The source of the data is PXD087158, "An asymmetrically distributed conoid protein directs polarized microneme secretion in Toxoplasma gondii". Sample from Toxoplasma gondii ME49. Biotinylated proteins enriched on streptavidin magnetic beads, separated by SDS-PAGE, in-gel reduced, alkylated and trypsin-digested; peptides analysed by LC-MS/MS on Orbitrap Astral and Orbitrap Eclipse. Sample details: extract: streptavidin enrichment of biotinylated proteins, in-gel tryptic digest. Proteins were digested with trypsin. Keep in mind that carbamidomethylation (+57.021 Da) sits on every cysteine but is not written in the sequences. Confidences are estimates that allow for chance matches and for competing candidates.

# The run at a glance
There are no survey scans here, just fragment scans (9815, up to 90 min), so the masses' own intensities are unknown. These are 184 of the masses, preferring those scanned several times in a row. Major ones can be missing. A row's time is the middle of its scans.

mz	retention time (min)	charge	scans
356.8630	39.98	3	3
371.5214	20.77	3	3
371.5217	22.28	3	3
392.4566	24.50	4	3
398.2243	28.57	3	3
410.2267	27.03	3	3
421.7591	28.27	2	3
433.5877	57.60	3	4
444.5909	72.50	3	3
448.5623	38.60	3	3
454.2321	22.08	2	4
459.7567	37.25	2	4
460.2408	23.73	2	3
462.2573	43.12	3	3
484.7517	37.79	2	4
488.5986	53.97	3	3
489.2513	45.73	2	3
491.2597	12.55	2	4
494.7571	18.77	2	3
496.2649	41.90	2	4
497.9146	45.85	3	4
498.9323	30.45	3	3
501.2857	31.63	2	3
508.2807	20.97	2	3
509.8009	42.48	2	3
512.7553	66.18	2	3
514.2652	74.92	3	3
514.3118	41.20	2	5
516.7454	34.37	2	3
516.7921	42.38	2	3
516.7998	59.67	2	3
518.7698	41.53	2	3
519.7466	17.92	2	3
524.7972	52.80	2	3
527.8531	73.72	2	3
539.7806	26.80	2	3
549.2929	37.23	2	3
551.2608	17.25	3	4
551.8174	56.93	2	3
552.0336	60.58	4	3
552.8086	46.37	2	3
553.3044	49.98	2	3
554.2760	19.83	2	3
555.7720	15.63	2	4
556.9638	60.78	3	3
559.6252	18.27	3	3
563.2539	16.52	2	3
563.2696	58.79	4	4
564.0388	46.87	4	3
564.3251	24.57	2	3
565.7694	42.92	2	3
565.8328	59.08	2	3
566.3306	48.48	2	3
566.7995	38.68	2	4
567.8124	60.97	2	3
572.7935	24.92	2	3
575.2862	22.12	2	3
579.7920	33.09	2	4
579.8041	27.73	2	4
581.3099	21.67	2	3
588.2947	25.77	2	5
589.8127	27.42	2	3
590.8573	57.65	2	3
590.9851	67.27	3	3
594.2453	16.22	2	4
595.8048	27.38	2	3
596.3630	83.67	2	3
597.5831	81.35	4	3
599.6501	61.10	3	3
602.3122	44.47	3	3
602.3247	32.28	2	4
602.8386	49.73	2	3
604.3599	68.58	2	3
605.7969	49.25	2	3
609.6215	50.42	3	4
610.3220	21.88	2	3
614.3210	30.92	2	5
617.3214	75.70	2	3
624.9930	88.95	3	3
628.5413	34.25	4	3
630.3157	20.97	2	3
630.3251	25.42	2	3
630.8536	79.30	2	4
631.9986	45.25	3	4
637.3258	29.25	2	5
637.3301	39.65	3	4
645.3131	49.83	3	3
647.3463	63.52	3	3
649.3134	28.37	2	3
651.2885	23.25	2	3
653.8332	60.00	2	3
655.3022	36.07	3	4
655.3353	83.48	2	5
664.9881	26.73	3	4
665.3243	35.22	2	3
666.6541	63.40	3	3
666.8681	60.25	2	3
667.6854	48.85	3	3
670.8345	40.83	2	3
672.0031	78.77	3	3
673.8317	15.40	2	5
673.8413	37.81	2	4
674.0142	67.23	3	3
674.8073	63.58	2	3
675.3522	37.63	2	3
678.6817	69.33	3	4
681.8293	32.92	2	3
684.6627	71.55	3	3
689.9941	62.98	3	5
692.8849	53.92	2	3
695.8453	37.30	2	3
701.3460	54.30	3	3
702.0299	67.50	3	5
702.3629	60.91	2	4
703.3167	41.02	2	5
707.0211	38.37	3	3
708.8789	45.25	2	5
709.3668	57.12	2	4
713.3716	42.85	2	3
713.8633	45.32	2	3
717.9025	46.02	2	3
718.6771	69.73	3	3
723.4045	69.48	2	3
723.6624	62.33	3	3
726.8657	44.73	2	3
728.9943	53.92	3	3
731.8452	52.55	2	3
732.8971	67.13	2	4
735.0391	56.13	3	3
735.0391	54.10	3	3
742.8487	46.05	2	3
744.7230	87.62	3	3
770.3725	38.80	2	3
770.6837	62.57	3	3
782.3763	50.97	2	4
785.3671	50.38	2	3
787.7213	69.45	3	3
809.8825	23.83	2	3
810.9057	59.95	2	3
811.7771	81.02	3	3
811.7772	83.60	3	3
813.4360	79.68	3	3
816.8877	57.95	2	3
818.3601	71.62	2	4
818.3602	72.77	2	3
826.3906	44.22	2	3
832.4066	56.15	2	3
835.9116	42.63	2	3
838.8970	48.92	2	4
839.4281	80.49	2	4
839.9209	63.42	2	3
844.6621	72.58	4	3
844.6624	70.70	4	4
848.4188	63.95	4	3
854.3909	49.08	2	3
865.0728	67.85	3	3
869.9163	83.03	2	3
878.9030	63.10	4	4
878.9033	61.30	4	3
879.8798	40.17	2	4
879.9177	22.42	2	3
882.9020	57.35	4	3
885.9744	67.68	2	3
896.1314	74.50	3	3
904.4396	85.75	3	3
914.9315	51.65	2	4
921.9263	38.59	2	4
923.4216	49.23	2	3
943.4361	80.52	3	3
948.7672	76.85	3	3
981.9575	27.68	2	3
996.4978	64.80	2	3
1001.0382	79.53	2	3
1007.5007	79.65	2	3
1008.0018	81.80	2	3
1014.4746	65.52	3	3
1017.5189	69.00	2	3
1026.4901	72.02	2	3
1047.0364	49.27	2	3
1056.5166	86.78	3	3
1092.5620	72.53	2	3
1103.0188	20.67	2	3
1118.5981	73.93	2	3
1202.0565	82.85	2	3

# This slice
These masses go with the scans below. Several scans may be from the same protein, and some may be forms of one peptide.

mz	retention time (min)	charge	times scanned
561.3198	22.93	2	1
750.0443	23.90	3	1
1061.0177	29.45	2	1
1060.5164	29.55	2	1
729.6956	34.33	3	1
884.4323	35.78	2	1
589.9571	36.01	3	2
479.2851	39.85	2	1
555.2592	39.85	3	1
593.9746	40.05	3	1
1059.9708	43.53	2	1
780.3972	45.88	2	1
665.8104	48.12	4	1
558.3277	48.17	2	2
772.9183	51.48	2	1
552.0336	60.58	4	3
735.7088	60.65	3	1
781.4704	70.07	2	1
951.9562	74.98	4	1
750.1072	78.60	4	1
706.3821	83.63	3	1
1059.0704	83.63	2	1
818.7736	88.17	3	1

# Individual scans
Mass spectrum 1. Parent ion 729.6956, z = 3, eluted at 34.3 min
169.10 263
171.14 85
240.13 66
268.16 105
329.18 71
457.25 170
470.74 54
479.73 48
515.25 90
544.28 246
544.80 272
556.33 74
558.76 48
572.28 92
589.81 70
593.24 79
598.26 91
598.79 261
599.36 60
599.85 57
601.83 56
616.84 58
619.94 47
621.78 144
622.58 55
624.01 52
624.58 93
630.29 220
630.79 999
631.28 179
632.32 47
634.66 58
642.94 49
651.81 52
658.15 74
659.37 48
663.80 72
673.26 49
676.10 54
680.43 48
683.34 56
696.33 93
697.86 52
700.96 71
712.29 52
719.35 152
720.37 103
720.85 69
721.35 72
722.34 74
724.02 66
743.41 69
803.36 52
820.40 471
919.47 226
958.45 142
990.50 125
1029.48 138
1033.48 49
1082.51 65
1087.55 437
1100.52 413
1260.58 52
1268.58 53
First choice: KVEAQTEGDAAPAVTFDQGPR (prob. 0.99)
From: AP2 domain transcription factor AP2X-9 (AP2X9, S8G4B4)
Fragment assignments: 457.25 [y4]; 572.28 [y5]; 719.35 [y6]; 820.40 [y7]; 919.47 [y8]; 990.50 [y9]; 1087.55 [y10]; 544.28 [y10 2+]; 958.45 [b9]; 479.73 [b9 2+]; 1029.48 [b10]; 515.25 [b10 2+]; 1100.52 [b11]; 803.36 [y7-NH3]; 1082.51 [b11-H2O]; 724.02 [precursor-NH3 3+]; 240.13 [int(AAP)]

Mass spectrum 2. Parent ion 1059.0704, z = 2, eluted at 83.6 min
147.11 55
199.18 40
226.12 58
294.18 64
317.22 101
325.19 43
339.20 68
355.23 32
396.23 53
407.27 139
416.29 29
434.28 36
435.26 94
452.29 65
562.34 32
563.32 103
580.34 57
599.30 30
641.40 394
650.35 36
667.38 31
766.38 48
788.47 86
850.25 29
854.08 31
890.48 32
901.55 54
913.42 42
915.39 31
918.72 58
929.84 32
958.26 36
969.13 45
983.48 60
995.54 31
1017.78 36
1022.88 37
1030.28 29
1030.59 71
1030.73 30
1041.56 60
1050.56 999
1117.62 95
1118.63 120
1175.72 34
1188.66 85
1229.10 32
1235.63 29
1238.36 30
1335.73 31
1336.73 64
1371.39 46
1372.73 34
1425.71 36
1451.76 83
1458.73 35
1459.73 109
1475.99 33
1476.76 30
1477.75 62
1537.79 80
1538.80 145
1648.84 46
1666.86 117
First choice: QPLLQSDFASELFPGAVAVK (prob. 0.99)
From: AP2 domain transcription factor AP2X-9 (AP2X9, S8G4B4)
Fragment assignments: 147.11 [y1]; 317.22 [y3]; 416.29 [y4]; 641.40 [y7]; 788.47 [y8]; 901.55 [y9]; 1030.59 [y10]; 1117.62 [y11]; 1188.66 [y12]; 1335.73 [y13]; 1537.79 [y15]; 226.12 [b2]; 339.20 [b3]; 452.29 [b4]; 580.34 [b5]; 667.38 [b6]; 434.28 [b4-H2O]; 435.26 [b4-NH3]; 562.34 [b5-H2O]; 563.32 [b5-NH3]; 650.35 [b6-NH3]; 983.48 [b9-NH3]; 1458.73 [b13-H2O]; 325.19 [int(PGAV)]; 355.23 [int(LLQ)]; 396.23 [int(PGAVA)]; 1118.63 [y11 isotope]; 1538.80 [y15 isotope]

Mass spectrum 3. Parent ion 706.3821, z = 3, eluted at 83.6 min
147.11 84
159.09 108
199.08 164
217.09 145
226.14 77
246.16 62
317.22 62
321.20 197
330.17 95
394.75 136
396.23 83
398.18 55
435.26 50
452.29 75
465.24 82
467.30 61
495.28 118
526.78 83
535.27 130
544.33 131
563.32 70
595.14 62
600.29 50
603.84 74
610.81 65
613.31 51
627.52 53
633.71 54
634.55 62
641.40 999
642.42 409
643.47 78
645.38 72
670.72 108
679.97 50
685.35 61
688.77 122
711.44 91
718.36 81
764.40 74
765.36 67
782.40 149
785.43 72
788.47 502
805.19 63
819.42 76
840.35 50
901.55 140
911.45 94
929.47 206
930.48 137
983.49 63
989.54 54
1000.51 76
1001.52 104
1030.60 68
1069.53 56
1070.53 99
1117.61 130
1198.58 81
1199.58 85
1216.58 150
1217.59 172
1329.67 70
The same neutral mass as scan 2, in a different charge state and at about the same time. Shared peaks include scan 2's b4, y3, y7, y8, y9 and y10.
First choice: QPLLQSDFASELFPGAVAVK (prob. 0.99)
From: AP2 domain transcription factor AP2X-9 (AP2X9, S8G4B4)
Fragment assignments: 317.22 [y3]; 641.40 [y7]; 321.20 [y7 2+]; 788.47 [y8]; 901.55 [y9]; 1030.60 [y10]; 452.29 [b4]; 782.40 [b7]; 929.47 [b8]; 1000.51 [b9]; 1216.58 [b11]; 1329.67 [b12]; 435.26 [b4-NH3]; 563.32 [b5-NH3]; 764.40 [b7-H2O]; 983.49 [b9-NH3]; 1069.53 [b10-H2O]; 1198.58 [b11-H2O]; 330.17 [int(SEL)]; 396.23 [int(PGAVA)]; 1199.58 [b11-H2O isotope]; 1217.59 [b11 isotope]

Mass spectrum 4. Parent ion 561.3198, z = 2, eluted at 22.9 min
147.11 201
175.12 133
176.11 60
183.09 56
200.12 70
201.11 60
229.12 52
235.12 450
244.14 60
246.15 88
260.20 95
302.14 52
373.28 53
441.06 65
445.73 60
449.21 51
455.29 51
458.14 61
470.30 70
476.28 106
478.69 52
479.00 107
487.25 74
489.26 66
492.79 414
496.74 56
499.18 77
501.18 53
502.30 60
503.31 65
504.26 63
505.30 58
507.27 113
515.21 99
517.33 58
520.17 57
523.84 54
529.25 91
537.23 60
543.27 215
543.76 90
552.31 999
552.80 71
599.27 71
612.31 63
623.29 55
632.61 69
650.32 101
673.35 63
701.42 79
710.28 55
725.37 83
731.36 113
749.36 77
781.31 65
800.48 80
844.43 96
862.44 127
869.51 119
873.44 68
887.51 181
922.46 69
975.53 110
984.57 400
First choice: HPSVQAEILK (prob. 0.99)
From: AP2 domain transcription factor AP2X-9 (AP2X9, S8G4B4)
Fragment assignments: 147.11 [y1]; 260.20 [y2]; 373.28 [y3]; 701.42 [y6]; 800.48 [y7]; 887.51 [y8]; 984.57 [y9]; 492.79 [y9 2+]; 235.12 [b2]; 749.36 [b7]; 862.44 [b8]; 975.53 [b9]; 869.51 [y8-H2O]; 731.36 [b7-H2O]; 844.43 [b8-H2O]; 552.31 [precursor-H2O 2+]; 552.80 [precursor-NH3 2+]

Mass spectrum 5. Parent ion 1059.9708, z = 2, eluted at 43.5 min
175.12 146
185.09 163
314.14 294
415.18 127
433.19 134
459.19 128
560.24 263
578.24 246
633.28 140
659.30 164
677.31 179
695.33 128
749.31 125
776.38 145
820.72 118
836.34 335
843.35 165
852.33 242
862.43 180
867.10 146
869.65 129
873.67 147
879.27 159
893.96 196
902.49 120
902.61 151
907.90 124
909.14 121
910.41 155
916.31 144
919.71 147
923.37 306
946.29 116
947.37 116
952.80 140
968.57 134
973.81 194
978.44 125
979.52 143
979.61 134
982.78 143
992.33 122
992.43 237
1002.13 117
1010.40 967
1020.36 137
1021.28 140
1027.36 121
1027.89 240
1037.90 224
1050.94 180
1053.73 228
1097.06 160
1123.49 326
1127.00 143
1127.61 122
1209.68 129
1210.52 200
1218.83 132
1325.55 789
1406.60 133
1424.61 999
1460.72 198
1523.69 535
First choice: TTETYVVDSLSSSDSNEER (prob. 0.99)
From: AP2 domain transcription factor AP2X-9 (AP2X9, S8G4B4)
Fragment assignments: 175.12 [y1]; 749.31 [y6]; 836.34 [y7]; 923.37 [y8]; 1010.40 [y9]; 1123.49 [y10]; 1210.52 [y11]; 1325.55 [y12]; 1424.61 [y13]; 1523.69 [y14]; 433.19 [b4]; 695.33 [b6]; 1406.60 [y13-H2O]; 185.09 [b2-H2O]; 314.14 [b3-H2O]; 415.18 [b4-H2O]; 578.24 [b5-H2O]; 677.31 [b6-H2O]; 776.38 [b7-H2O]; 978.44 [b9-H2O]

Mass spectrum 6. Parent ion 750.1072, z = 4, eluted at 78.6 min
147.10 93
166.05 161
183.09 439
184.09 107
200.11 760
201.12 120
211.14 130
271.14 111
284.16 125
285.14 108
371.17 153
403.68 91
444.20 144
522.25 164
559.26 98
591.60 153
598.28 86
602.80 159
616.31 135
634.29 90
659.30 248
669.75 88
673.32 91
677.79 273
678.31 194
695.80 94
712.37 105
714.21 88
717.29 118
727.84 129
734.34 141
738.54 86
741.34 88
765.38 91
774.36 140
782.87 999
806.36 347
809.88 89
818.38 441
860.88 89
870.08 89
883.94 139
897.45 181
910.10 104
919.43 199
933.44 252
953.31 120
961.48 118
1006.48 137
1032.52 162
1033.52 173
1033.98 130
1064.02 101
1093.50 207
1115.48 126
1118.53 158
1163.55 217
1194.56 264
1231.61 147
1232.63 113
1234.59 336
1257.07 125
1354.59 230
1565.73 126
First choice: AQATLFHYADLMAPLCTSSLFSQCHK (prob. 0.99)
From: AP2 domain transcription factor AP2X-9 (AP2X9, S8G4B4)
Fragment assignments: 444.20 [y3]; 659.30 [y5]; 806.36 [y6]; 403.68 [y6 2+]; 1006.48 [y8]; 1093.50 [y9]; 1194.56 [y10]; 1354.59 [y11]; 734.34 [y12 2+]; 782.87 [y13 2+]; 522.25 [y13 3+]; 818.38 [y14 2+]; 1257.07 [y21 2+]; 933.44 [y24 3+]; 200.11 [b2]; 271.14 [b3]; 1118.53 [b10]; 1231.61 [b11]; 616.31 [b11 2+]; 809.88 [y14-NH3 2+]; 673.32 [b12-NH3 2+]; 201.12 [int(SL)]; 285.14 [int(FH)]; 371.17 [int(PLC)]; 559.26 [int(PLCTS)]

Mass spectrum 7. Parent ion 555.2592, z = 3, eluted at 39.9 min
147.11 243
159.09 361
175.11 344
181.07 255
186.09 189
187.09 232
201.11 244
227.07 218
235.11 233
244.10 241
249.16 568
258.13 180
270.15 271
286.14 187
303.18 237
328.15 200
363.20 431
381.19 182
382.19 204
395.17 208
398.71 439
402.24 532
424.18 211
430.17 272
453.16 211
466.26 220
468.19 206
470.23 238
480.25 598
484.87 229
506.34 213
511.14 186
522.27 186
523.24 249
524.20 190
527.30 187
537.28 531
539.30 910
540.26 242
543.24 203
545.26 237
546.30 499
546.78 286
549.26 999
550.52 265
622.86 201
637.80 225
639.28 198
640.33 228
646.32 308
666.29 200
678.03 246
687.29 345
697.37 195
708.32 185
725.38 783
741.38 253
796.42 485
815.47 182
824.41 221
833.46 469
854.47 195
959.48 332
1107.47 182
First choice: QDEGQFYAWHVQR (prob. 0.99)
From: AP2 domain transcription factor AP2X-9 (AP2X9, S8G4B4)
Fragment assignments: 303.18 [y2]; 402.24 [y3]; 539.30 [y4]; 270.15 [y4 2+]; 725.38 [y5]; 363.20 [y5 2+]; 796.42 [y6]; 398.71 [y6 2+]; 959.48 [y7]; 480.25 [y7 2+]; 646.32 [y10 2+]; 637.80 [y10-NH3 2+]; 227.07 [b2-NH3]; 549.26 [precursor-H2O 3+]; 186.09 [int(GQ)]; 159.09 [immonium W]

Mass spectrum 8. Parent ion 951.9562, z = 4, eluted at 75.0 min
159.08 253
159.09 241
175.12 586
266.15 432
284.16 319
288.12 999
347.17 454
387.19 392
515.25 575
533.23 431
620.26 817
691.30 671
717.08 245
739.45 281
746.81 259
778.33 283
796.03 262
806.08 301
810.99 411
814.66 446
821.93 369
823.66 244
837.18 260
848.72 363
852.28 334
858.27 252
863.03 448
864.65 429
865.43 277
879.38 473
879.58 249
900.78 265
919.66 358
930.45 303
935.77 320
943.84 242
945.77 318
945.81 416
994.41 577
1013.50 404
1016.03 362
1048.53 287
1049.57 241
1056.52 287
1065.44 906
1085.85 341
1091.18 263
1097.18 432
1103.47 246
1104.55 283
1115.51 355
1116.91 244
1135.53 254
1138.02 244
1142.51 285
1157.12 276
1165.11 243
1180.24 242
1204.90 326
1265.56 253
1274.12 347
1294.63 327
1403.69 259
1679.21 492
First choice: SAEVQPEGSNFATPLNRPNWFPVSIADTSASADGDR selected as M+1 (prob. 0.85)
From: AP2 domain transcription factor AP2X-9 (AP2X9, S8G4B4)
Fragment assignments: 175.12 [y1]; 347.17 [y3]; 533.23 [y5]; 620.26 [y6]; 691.30 [y7]; 778.33 [y8]; 879.38 [y9]; 994.41 [y10]; 1065.44 [y11]; 1265.56 [y13]; 1097.18 [y31 3+]; 159.08 [b2]; 288.12 [b3]; 387.19 [b4]; 515.25 [b5]; 266.15 [int(PVS-H2O)]; 284.16 [int(PVS)]; 159.09 [immonium W]

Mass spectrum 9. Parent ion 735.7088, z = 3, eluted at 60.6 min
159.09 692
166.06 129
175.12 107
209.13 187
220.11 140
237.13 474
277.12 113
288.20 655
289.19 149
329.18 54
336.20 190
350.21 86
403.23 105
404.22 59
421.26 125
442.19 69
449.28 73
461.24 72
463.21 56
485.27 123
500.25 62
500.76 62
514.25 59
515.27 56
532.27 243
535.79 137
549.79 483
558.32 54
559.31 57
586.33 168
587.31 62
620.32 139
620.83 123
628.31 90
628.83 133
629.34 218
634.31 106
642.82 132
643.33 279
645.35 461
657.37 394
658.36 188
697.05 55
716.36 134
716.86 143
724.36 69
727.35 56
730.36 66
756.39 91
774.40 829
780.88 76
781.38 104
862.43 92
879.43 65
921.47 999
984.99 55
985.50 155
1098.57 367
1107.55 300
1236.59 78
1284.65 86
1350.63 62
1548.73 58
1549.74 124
First choice: VHVLHAPTNEWFEIEDLR (prob. 0.99)
From: Ubiquitin specific protease 39 isoform 2, putative (TGME49_294360, A0A125YRG5)
Fragment assignments: 175.12 [y1]; 288.20 [y2]; 403.23 [y3]; 532.27 [y4]; 774.40 [y6]; 921.47 [y7]; 461.24 [y7 2+]; 1107.55 [y8]; 1236.59 [y9]; 1350.63 [y10]; 1548.73 [y12]; 984.99 [y16 2+]; 237.13 [b2]; 336.20 [b3]; 485.27 [b9 2+]; 1098.57 [b10]; 549.79 [b10 2+]; 1284.65 [b11]; 642.82 [b11 2+]; 716.36 [b12 2+]; 780.88 [b13 2+]; 756.39 [y6-H2O]; 634.31 [b11-NH3 2+]; 277.12 [int(FE)]; 421.26 [int(VLHA)]; 442.19 [int(PTNE)]; 159.09 [immonium W]; 716.86 [b12 2+ isotope]; 781.38 [b13 2+ isotope]

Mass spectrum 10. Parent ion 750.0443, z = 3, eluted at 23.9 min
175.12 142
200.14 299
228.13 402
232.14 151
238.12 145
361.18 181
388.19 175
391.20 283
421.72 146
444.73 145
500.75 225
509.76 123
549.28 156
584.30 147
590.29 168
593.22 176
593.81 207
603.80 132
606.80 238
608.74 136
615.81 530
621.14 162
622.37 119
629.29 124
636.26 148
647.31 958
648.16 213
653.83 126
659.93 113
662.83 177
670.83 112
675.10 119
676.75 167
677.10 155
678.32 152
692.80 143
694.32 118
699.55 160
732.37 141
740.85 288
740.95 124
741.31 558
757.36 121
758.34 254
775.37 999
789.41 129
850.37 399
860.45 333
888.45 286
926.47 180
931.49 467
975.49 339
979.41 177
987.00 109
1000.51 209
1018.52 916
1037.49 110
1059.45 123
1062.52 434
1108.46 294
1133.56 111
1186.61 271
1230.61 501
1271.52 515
First choice: KLGSASTGSAASPASSLQGTQEGR (prob. 0.99)
From: AP2 domain transcription factor AP2X-9 (AP2X9, S8G4B4)
Fragment assignments: 175.12 [y1]; 232.14 [y2]; 361.18 [y3]; 590.29 [y5]; 647.31 [y6]; 775.37 [y7]; 388.19 [y7 2+]; 888.45 [y8]; 444.73 [y8 2+]; 975.49 [y9]; 1062.52 [y10]; 1133.56 [y11]; 1230.61 [y12]; 615.81 [y12 2+]; 789.41 [b9]; 860.45 [b10]; 931.49 [b11]; 1018.52 [b12]; 509.76 [b12 2+]; 1186.61 [b14]; 593.81 [b14 2+]; 757.36 [y7-H2O]; 758.34 [y7-NH3]; 606.80 [y12-H2O 2+]; 421.72 [b10-H2O 2+]; 1000.51 [b12-H2O]; 500.75 [b12-H2O 2+]; 549.28 [b13-H2O 2+]; 584.30 [int(PASSLQ)]

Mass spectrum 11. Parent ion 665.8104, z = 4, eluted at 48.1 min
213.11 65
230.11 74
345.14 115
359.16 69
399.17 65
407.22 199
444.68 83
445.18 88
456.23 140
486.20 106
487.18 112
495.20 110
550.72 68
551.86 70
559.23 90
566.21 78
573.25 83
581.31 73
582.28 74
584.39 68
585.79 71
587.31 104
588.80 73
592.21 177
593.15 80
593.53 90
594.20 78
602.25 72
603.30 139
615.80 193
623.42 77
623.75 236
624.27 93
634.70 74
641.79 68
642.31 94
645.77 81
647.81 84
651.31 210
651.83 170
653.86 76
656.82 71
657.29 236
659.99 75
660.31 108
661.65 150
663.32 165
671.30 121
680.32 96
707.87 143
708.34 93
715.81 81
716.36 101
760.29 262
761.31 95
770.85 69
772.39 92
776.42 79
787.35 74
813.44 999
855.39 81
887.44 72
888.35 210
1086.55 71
First choice: CCRDPAQTQELAGSCLPLFGHSR (prob. 0.99)
From: AP2 domain transcription factor AP2X-9 (AP2X9, S8G4B4)
Fragment assignments: 456.23 [y4]; 603.30 [y5]; 813.44 [y7]; 407.22 [y7 2+]; 1086.55 [y9]; 615.80 [y11 2+]; 707.87 [y13 2+]; 772.39 [y14 2+]; 585.79 [y21 4+]; 760.29 [b6]; 888.35 [b7]; 444.68 [b7 2+]; 495.20 [b8 2+]; 559.23 [b9 2+]; 623.75 [b10 2+]; 715.81 [b12 2+]; 486.20 [b8-H2O 2+]; 671.30 [b11-H2O 2+]; 359.16 [int(TQE)]; 445.18 [b7 2+ isotope]

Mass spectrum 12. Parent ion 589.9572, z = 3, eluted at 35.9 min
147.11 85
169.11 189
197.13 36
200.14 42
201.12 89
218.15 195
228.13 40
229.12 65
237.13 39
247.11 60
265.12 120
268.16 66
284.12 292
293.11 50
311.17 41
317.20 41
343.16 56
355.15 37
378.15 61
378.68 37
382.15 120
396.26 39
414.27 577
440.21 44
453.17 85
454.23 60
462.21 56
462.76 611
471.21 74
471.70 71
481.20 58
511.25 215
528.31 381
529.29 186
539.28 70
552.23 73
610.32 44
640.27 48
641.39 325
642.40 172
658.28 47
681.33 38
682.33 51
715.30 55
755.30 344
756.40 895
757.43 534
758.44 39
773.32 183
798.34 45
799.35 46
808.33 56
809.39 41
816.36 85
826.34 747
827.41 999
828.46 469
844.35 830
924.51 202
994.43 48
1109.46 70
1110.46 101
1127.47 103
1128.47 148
First choice: EYVHEDAPADLNPVAK (prob. 0.99)
From: Ubiquitin specific protease 39 isoform 2, putative (TGME49_294360, A0A125YRG5)
Fragment assignments: 147.11 [y1]; 218.15 [y2]; 414.27 [y4]; 528.31 [y5]; 641.39 [y6]; 924.51 [y9]; 462.76 [y9 2+]; 293.11 [b2]; 265.12 [b4 2+]; 658.28 [b5]; 773.32 [b6]; 844.35 [b7]; 471.21 [b8 2+]; 1127.47 [b10]; 201.12 [y2-NH3]; 640.27 [b5-H2O]; 755.30 [b6-H2O]; 378.15 [b6-H2O 2+]; 826.34 [b7-H2O]; 994.43 [b9-H2O]; 1109.46 [b10-H2O]; 816.36 [a7]; 197.13 [int(PV)]; 228.13 [int(LN)]; 237.13 [int(VH)]; 284.12 [int(DAP)]; 311.17 [int(NPV)]; 343.16 [int(DLN)]; 453.17 [int(HEDA)]; 511.25 [int(PADLN)]

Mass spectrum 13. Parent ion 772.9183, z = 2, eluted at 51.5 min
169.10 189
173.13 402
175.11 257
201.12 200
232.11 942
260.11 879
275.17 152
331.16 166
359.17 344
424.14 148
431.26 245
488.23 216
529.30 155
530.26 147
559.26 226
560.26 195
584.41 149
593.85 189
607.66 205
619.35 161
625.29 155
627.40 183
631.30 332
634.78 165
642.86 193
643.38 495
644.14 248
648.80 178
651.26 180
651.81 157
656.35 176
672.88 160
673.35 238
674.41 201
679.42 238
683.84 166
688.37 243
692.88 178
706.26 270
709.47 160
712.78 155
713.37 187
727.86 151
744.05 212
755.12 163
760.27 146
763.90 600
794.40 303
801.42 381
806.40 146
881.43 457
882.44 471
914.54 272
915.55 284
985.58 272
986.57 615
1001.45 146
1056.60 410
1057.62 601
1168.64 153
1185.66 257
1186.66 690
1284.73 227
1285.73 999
First choice: CVVEAALQELQKR selected as M+1 (prob. 0.45)
From: Ubiquitin specific protease 39 isoform 2, putative (TGME49_294360, A0A125YRG5), if the peptide is right
Fragment assignments: 914.54 [y7]; 985.58 [y8]; 1056.60 [y9]; 1185.66 [y10]; 1284.73 [y11]; 642.86 [y11 2+]; 260.11 [b2]; 359.17 [b3]; 488.23 [b4]; 559.26 [b5]; 1168.64 [y10-NH3]; 232.11 [a2]; 763.90 [precursor-NH3 2+]; 915.55 [y7 isotope]; 1186.66 [y10 isotope]; 1285.73 [y11 isotope]

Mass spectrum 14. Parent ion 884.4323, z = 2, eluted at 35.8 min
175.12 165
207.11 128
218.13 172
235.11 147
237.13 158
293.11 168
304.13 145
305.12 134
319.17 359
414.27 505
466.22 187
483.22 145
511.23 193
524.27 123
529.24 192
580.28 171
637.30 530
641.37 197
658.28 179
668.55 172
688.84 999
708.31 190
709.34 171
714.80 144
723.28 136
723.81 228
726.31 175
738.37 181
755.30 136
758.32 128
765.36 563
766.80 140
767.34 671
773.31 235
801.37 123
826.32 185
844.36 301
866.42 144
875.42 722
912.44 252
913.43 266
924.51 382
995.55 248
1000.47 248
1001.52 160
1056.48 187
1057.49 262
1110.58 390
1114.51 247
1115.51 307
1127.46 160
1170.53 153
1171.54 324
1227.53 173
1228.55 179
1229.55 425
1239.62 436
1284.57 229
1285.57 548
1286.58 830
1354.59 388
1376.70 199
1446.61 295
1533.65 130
The same neutral mass as scan 12, in a different charge state and at about the same time. Recurring here: scan 12's b2, b5, b6, b10, y4 and y9.
First choice: EYVHEDAPADLNPVAK (prob. 0.99)
From: Ubiquitin specific protease 39 isoform 2, putative (TGME49_294360, A0A125YRG5)
Fragment assignments: 414.27 [y4]; 924.51 [y9]; 995.55 [y10]; 1110.58 [y11]; 1239.62 [y12]; 1376.70 [y13]; 688.84 [y13 2+]; 738.37 [y14 2+]; 293.11 [b2]; 529.24 [b4]; 658.28 [b5]; 773.31 [b6]; 1127.46 [b10]; 1354.59 [b12]; 726.31 [b13 2+]; 511.23 [b4-H2O]; 755.30 [b6-H2O]; 767.34 [b14-NH3 2+]; 875.42 [precursor-H2O 2+]
Probably mixed in: FSSCGGGGGSFGAGGGFGSR (2+, m/z 883.37): 175.12 [y1]; 235.11 [b2]; 580.28 [y6]; 765.36 [y9]; 1056.48 [y12]; 1170.53 [y14]; 1284.57 [y16]

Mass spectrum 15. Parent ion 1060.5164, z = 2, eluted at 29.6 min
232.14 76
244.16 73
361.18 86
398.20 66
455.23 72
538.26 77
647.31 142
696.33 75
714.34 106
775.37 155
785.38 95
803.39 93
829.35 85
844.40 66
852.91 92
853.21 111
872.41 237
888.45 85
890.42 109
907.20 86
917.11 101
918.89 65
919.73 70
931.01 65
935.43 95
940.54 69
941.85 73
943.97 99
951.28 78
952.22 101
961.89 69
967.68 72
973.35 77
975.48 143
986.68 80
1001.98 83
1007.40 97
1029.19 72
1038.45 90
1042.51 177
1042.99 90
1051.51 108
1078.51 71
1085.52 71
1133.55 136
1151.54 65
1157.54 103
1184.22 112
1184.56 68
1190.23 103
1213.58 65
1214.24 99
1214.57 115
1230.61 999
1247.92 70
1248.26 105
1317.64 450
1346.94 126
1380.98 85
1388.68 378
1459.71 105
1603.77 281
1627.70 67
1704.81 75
Relative to scan 10, the neutral mass is about 128.09 Da lighter. The peaks in common include that scan's y2, y3, y6, y7, y8, y9, y11 and y12. Moved by the same mass: that scan's b11 to 803.39 (b10 here), b12 to 890.42 (b11 here).
First choice: LGSASTGSAASPASSLQGTQEGR (prob. 0.99)
From: AP2 domain transcription factor AP2X-9 (AP2X9, S8G4B4)
Fragment assignments: 232.14 [y2]; 361.18 [y3]; 647.31 [y6]; 775.37 [y7]; 888.45 [y8]; 975.48 [y9]; 1133.55 [y11]; 1230.61 [y12]; 1317.64 [y13]; 1388.68 [y14]; 1459.71 [y15]; 1603.77 [y17]; 1704.81 [y18]; 852.91 [y18 2+]; 803.39 [b10]; 890.42 [b11]; 1213.58 [y12-NH3]; 844.40 [y18-NH3 2+]; 398.20 [b5-H2O]; 714.34 [b9-H2O]; 785.38 [b10-H2O]; 872.41 [b11-H2O]; 1214.57 [b15-H2O]; 1051.51 [precursor-H2O 2+]

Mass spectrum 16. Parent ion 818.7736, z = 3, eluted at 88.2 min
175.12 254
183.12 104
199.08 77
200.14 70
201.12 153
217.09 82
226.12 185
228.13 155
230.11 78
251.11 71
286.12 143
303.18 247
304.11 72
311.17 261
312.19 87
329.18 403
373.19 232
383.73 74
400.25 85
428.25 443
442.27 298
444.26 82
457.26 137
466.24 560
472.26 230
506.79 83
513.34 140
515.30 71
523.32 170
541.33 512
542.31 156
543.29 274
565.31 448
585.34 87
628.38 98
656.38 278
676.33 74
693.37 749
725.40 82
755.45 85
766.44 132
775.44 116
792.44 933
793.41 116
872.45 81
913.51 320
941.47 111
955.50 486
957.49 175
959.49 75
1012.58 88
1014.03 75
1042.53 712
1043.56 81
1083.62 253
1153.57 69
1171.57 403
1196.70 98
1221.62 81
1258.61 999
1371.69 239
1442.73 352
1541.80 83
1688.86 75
First choice: VTQVLPQFVALSESYVQVYQR (prob. 0.99)
From: Ubiquitin specific protease 39 isoform 2, putative (TGME49_294360, A0A125YRG5)
Fragment assignments: 175.12 [y1]; 303.18 [y2]; 466.24 [y3]; 565.31 [y4]; 693.37 [y5]; 792.44 [y6]; 955.50 [y7]; 1042.53 [y8]; 1171.57 [y9]; 1258.61 [y10]; 1371.69 [y11]; 1442.73 [y12]; 1541.80 [y13]; 1688.86 [y14]; 957.49 [y16 2+]; 1014.03 [y17 2+]; 201.12 [b2]; 329.18 [b3]; 428.25 [b4]; 541.33 [b5]; 766.44 [b7]; 913.51 [b8]; 1012.58 [b9]; 1083.62 [b10]; 1196.70 [b11]; 1153.57 [y9-H2O]; 183.12 [b2-H2O]; 311.17 [b3-H2O]; 523.32 [b5-H2O]; 400.25 [a4]; 513.34 [a5]; 226.12 [int(PQ)]; 228.13 [int(QV)]; 230.11 [int(TQ)]; 304.11 [int(SES)]; 373.19 [int(PQF)]; 442.27 [int(TQVL)]; 472.26 [int(PQFV)]; 656.38 [int(PQFVAL)]

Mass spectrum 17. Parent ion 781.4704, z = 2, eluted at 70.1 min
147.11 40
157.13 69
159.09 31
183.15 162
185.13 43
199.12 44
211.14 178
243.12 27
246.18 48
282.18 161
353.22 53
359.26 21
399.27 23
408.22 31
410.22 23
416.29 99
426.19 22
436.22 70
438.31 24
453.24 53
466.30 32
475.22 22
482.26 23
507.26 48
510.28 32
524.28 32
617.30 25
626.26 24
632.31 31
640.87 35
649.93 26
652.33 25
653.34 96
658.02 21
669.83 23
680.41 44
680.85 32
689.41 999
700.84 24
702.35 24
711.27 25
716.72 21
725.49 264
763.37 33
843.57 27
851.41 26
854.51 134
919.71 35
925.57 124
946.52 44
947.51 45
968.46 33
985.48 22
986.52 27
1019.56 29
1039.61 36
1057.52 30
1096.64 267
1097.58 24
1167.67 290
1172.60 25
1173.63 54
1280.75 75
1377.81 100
First choice: AIPLAGNAEPLVGLVK (prob. 0.99)
From: AP2 domain transcription factor AP2X-9 (AP2X9, S8G4B4)
Fragment assignments: 147.11 [y1]; 246.18 [y2]; 359.26 [y3]; 416.29 [y4]; 725.49 [y7]; 925.57 [y9]; 1039.61 [y10]; 1096.64 [y11]; 1167.67 [y12]; 1280.75 [y13]; 1377.81 [y14]; 689.41 [y14 2+]; 185.13 [b2]; 282.18 [b3]; 466.30 [b5]; 680.41 [y14-H2O 2+]; 157.13 [a2]; 438.31 [a5]; 183.15 [int(IP-CO)]; 211.14 [int(IP)]; 453.24 [int(PLAGN)]; 524.28 [int(PLAGNA)]

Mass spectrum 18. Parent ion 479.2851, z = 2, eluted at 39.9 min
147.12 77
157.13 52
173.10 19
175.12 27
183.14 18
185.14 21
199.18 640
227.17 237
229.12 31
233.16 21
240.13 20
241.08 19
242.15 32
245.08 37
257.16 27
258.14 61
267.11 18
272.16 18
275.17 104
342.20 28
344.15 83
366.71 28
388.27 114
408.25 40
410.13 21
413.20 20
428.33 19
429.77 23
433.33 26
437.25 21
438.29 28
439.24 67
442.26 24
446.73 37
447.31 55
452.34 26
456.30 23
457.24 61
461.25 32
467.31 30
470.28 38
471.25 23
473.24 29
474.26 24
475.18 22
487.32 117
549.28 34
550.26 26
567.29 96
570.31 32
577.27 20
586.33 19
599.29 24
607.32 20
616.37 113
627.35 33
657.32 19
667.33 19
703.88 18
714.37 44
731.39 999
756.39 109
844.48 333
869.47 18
First choice: LLDEVLQK (prob. 0.99)
From: AP2 domain transcription factor AP2X-9 (AP2X9, S8G4B4)
Fragment assignments: 147.12 [y1]; 275.17 [y2]; 487.32 [y4]; 616.37 [y5]; 731.39 [y6]; 844.48 [y7]; 227.17 [b2]; 342.20 [b3]; 471.25 [b4]; 570.31 [b5]; 258.14 [y2-NH3]; 714.37 [y6-NH3]; 199.18 [a2]; 470.28 [precursor-H2O 2+]; 245.08 [int(DE)]; 344.15 [int(DEV)]

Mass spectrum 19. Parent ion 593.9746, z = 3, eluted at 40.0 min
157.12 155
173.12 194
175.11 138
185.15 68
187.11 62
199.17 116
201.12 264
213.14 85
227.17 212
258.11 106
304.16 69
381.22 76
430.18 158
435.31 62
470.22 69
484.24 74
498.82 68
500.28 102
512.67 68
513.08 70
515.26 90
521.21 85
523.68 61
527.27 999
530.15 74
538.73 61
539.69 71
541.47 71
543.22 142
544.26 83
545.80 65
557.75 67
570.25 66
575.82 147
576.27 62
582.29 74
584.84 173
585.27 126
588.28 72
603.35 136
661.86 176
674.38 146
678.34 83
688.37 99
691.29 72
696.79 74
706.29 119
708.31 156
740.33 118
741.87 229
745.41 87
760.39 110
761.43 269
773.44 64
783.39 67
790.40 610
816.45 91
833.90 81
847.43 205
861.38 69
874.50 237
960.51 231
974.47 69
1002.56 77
First choice: LSPCGDLYLSASVNKR (prob. 0.90)
From: AP2 domain transcription factor AP2X-9 (AP2X9, S8G4B4)
Fragment assignments: 674.38 [y6]; 761.43 [y7]; 381.22 [y7 2+]; 874.50 [y8]; 661.86 [y12 2+]; 741.87 [y13 2+]; 790.40 [y14 2+]; 527.27 [y14 3+]; 833.90 [y15 2+]; 201.12 [b2]; 706.29 [int(PCGDLY)]

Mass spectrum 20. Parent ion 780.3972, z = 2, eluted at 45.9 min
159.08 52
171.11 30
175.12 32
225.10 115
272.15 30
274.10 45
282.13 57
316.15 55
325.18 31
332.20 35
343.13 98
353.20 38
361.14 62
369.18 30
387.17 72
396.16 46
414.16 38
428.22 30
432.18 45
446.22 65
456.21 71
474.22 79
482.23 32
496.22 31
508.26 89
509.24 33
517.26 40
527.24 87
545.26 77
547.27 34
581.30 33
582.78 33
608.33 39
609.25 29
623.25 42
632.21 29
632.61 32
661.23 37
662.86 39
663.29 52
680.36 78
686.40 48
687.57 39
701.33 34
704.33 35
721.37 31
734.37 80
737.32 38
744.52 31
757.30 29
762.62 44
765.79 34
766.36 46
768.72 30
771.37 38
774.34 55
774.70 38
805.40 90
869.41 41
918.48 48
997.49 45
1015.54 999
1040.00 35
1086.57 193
First choice: SASDLAPLAACVQTR (prob. 0.98)
From: AP2 domain transcription factor AP2X-9 (AP2X9, S8G4B4)
Fragment assignments: 175.12 [y1]; 734.37 [y6]; 805.40 [y7]; 918.48 [y8]; 1015.54 [y9]; 1086.57 [y10]; 159.08 [b2]; 361.14 [b4]; 474.22 [b5]; 545.26 [b6]; 343.13 [b4-H2O]; 456.21 [b5-H2O]; 527.24 [b6-H2O]; 517.26 [a6]; 274.10 [int(ASD)]

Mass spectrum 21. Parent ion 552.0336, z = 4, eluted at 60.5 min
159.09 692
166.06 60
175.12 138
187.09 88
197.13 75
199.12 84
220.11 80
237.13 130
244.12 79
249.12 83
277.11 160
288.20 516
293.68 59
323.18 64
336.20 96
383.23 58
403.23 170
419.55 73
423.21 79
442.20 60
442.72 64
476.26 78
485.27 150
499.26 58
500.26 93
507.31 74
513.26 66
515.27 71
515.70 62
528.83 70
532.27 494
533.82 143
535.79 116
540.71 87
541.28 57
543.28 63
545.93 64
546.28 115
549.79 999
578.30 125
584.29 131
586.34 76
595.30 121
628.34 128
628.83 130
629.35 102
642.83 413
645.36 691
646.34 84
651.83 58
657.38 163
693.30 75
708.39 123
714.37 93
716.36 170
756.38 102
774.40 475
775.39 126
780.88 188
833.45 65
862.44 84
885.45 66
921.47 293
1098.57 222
Same neutral mass as scan 9, in a different charge state and at about the same time. Shared peaks include scan 9's b12 2+, b13 2+, y1, y2, y3, y4, y6 and y7.
First choice: VHVLHAPTNEWFEIEDLR (prob. 0.99)
From: Ubiquitin specific protease 39 isoform 2, putative (TGME49_294360, A0A125YRG5)
Fragment assignments: 175.12 [y1]; 288.20 [y2]; 403.23 [y3]; 532.27 [y4]; 645.36 [y5]; 323.18 [y5 2+]; 774.40 [y6]; 921.47 [y7]; 237.13 [b2]; 336.20 [b3]; 586.34 [b5]; 293.68 [b5 2+]; 657.38 [b6]; 485.27 [b9 2+]; 1098.57 [b10]; 549.79 [b10 2+]; 642.83 [b11 2+]; 716.36 [b12 2+]; 780.88 [b13 2+]; 628.34 [y5-NH3]; 476.26 [b9-H2O 2+]; 541.28 [b10-NH3 2+]; 159.09 [immonium W]

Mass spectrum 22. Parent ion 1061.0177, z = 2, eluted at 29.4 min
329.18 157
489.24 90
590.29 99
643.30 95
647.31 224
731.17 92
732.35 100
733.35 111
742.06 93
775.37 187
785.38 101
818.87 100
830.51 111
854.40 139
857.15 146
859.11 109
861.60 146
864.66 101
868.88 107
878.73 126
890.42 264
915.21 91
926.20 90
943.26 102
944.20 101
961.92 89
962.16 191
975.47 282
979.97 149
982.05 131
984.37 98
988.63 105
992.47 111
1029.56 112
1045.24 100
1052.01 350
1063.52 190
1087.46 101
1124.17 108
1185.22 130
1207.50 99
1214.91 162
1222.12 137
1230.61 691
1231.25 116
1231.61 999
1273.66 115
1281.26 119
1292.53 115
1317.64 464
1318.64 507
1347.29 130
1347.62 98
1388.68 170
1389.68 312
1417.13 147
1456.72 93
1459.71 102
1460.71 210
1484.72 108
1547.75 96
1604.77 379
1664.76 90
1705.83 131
First choice: LGSASTGSAASPASSLQGTQEGR selected as M+1 (prob. 0.90)
From: AP2 domain transcription factor AP2X-9 (AP2X9, S8G4B4)
Fragment assignments: 489.24 [y4]; 590.29 [y5]; 647.31 [y6]; 775.37 [y7]; 1230.61 [y12]; 1317.64 [y13]; 1388.68 [y14]; 1459.71 [y15]; 329.18 [b4]; 732.35 [b9]; 890.42 [b11]; 643.30 [b8-H2O]; 785.38 [b10-H2O]; 1052.01 [precursor-NH3 2+]; 733.35 [b9 isotope]; 1231.61 [y12 isotope]; 1318.64 [y13 isotope]; 1389.68 [y14 isotope]; 1460.71 [y15 isotope]

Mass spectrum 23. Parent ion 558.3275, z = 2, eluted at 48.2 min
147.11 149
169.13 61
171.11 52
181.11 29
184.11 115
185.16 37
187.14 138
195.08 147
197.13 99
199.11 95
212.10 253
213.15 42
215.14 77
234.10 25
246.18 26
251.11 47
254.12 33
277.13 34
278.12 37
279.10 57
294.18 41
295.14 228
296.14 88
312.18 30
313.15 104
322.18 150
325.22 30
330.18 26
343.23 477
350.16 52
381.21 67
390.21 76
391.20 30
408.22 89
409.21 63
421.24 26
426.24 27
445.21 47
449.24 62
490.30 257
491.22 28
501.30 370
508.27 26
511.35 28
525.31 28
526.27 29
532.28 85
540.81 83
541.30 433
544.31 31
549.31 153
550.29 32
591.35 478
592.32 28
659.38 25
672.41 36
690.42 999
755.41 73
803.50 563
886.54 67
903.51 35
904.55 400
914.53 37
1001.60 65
First choice: NPTIVTFPVK (prob. 0.99)
From: Ubiquitin specific protease 39 isoform 2, putative (TGME49_294360, A0A125YRG5)
Fragment assignments: 147.11 [y1]; 246.18 [y2]; 343.23 [y3]; 490.30 [y4]; 591.35 [y5]; 690.42 [y6]; 803.50 [y7]; 904.55 [y8]; 1001.60 [y9]; 501.30 [y9 2+]; 212.10 [b2]; 313.15 [b3]; 426.24 [b4]; 525.31 [b5]; 325.22 [y3-H2O]; 672.41 [y6-H2O]; 886.54 [y8-H2O]; 195.08 [b2-NH3]; 295.14 [b3-H2O]; 408.22 [b4-H2O]; 409.21 [b4-NH3]; 508.27 [b5-NH3]; 755.41 [b7-H2O]; 184.11 [a2]; 659.38 [int(PTIVTF)]

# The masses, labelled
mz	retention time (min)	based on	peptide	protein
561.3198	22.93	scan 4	HPSVQAEILK	AP2X9
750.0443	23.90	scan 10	KLGSASTGSAASPASSLQGTQEGR	AP2X9
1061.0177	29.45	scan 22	LGSASTGSAASPASSLQGTQEGR selected as M+1	AP2X9
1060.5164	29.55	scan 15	LGSASTGSAASPASSLQGTQEGR	AP2X9
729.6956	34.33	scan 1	KVEAQTEGDAAPAVTFDQGPR	AP2X9
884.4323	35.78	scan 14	EYVHEDAPADLNPVAK	Ubiquitin specific protease 39 isoform 2, putative (A0A125YRG5)
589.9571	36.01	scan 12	EYVHEDAPADLNPVAK	Ubiquitin specific protease 39 isoform 2, putative (A0A125YRG5)
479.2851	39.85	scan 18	LLDEVLQK	AP2X9
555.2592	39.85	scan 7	QDEGQFYAWHVQR	AP2X9
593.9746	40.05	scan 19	LSPCGDLYLSASVNKR	AP2X9
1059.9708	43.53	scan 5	TTETYVVDSLSSSDSNEER	AP2X9
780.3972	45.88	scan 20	SASDLAPLAACVQTR	AP2X9
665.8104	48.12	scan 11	CCRDPAQTQELAGSCLPLFGHSR	AP2X9
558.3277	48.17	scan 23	NPTIVTFPVK	Ubiquitin specific protease 39 isoform 2, putative (A0A125YRG5)
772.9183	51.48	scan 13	CVVEAALQELQKR selected as M+1 (only a guess)	Ubiquitin specific protease 39 isoform 2, putative (A0A125YRG5), if the peptide is right
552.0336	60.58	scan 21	VHVLHAPTNEWFEIEDLR	Ubiquitin specific protease 39 isoform 2, putative (A0A125YRG5)
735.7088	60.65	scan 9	VHVLHAPTNEWFEIEDLR	Ubiquitin specific protease 39 isoform 2, putative (A0A125YRG5)
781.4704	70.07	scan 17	AIPLAGNAEPLVGLVK	AP2X9
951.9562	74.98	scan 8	SAEVQPEGSNFATPLNRPNWFPVSIADTSASADGDR selected as M+1	AP2X9
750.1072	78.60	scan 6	AQATLFHYADLMAPLCTSSLFSQCHK	AP2X9
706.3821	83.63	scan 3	QPLLQSDFASELFPGAVAVK	AP2X9
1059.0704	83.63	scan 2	QPLLQSDFASELFPGAVAVK	AP2X9
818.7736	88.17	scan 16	VTQVLPQFVALSESYVQVYQR	Ubiquitin specific protease 39 isoform 2, putative (A0A125YRG5)

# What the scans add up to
- Scans 1, 2, 3, 4, 5, 6, 7, 8, 10, 11, 15, 17, 18, 19, 20 and 22: 14 peptides of AP2 domain transcription factor AP2X-9 (AP2X9, S8G4B4). These scans cover residues 238-253, 375-410, 432-450, 660-672, 677-702, 953-973, 997-1016, 1080-1102, 1148-1171, 1195-1210, 1212-1221, 1235-1242 and 1296-1310 of its 1875 residues.
- Scans 9, 12, 14, 16, 21 and 23: 4 peptides of Ubiquitin specific protease 39 isoform 2, putative (TGME49_294360, A0A125YRG5). These scans cover residues 415-424, 430-445 and 465-503 of its 571 residues. Scan 13 may belong here too.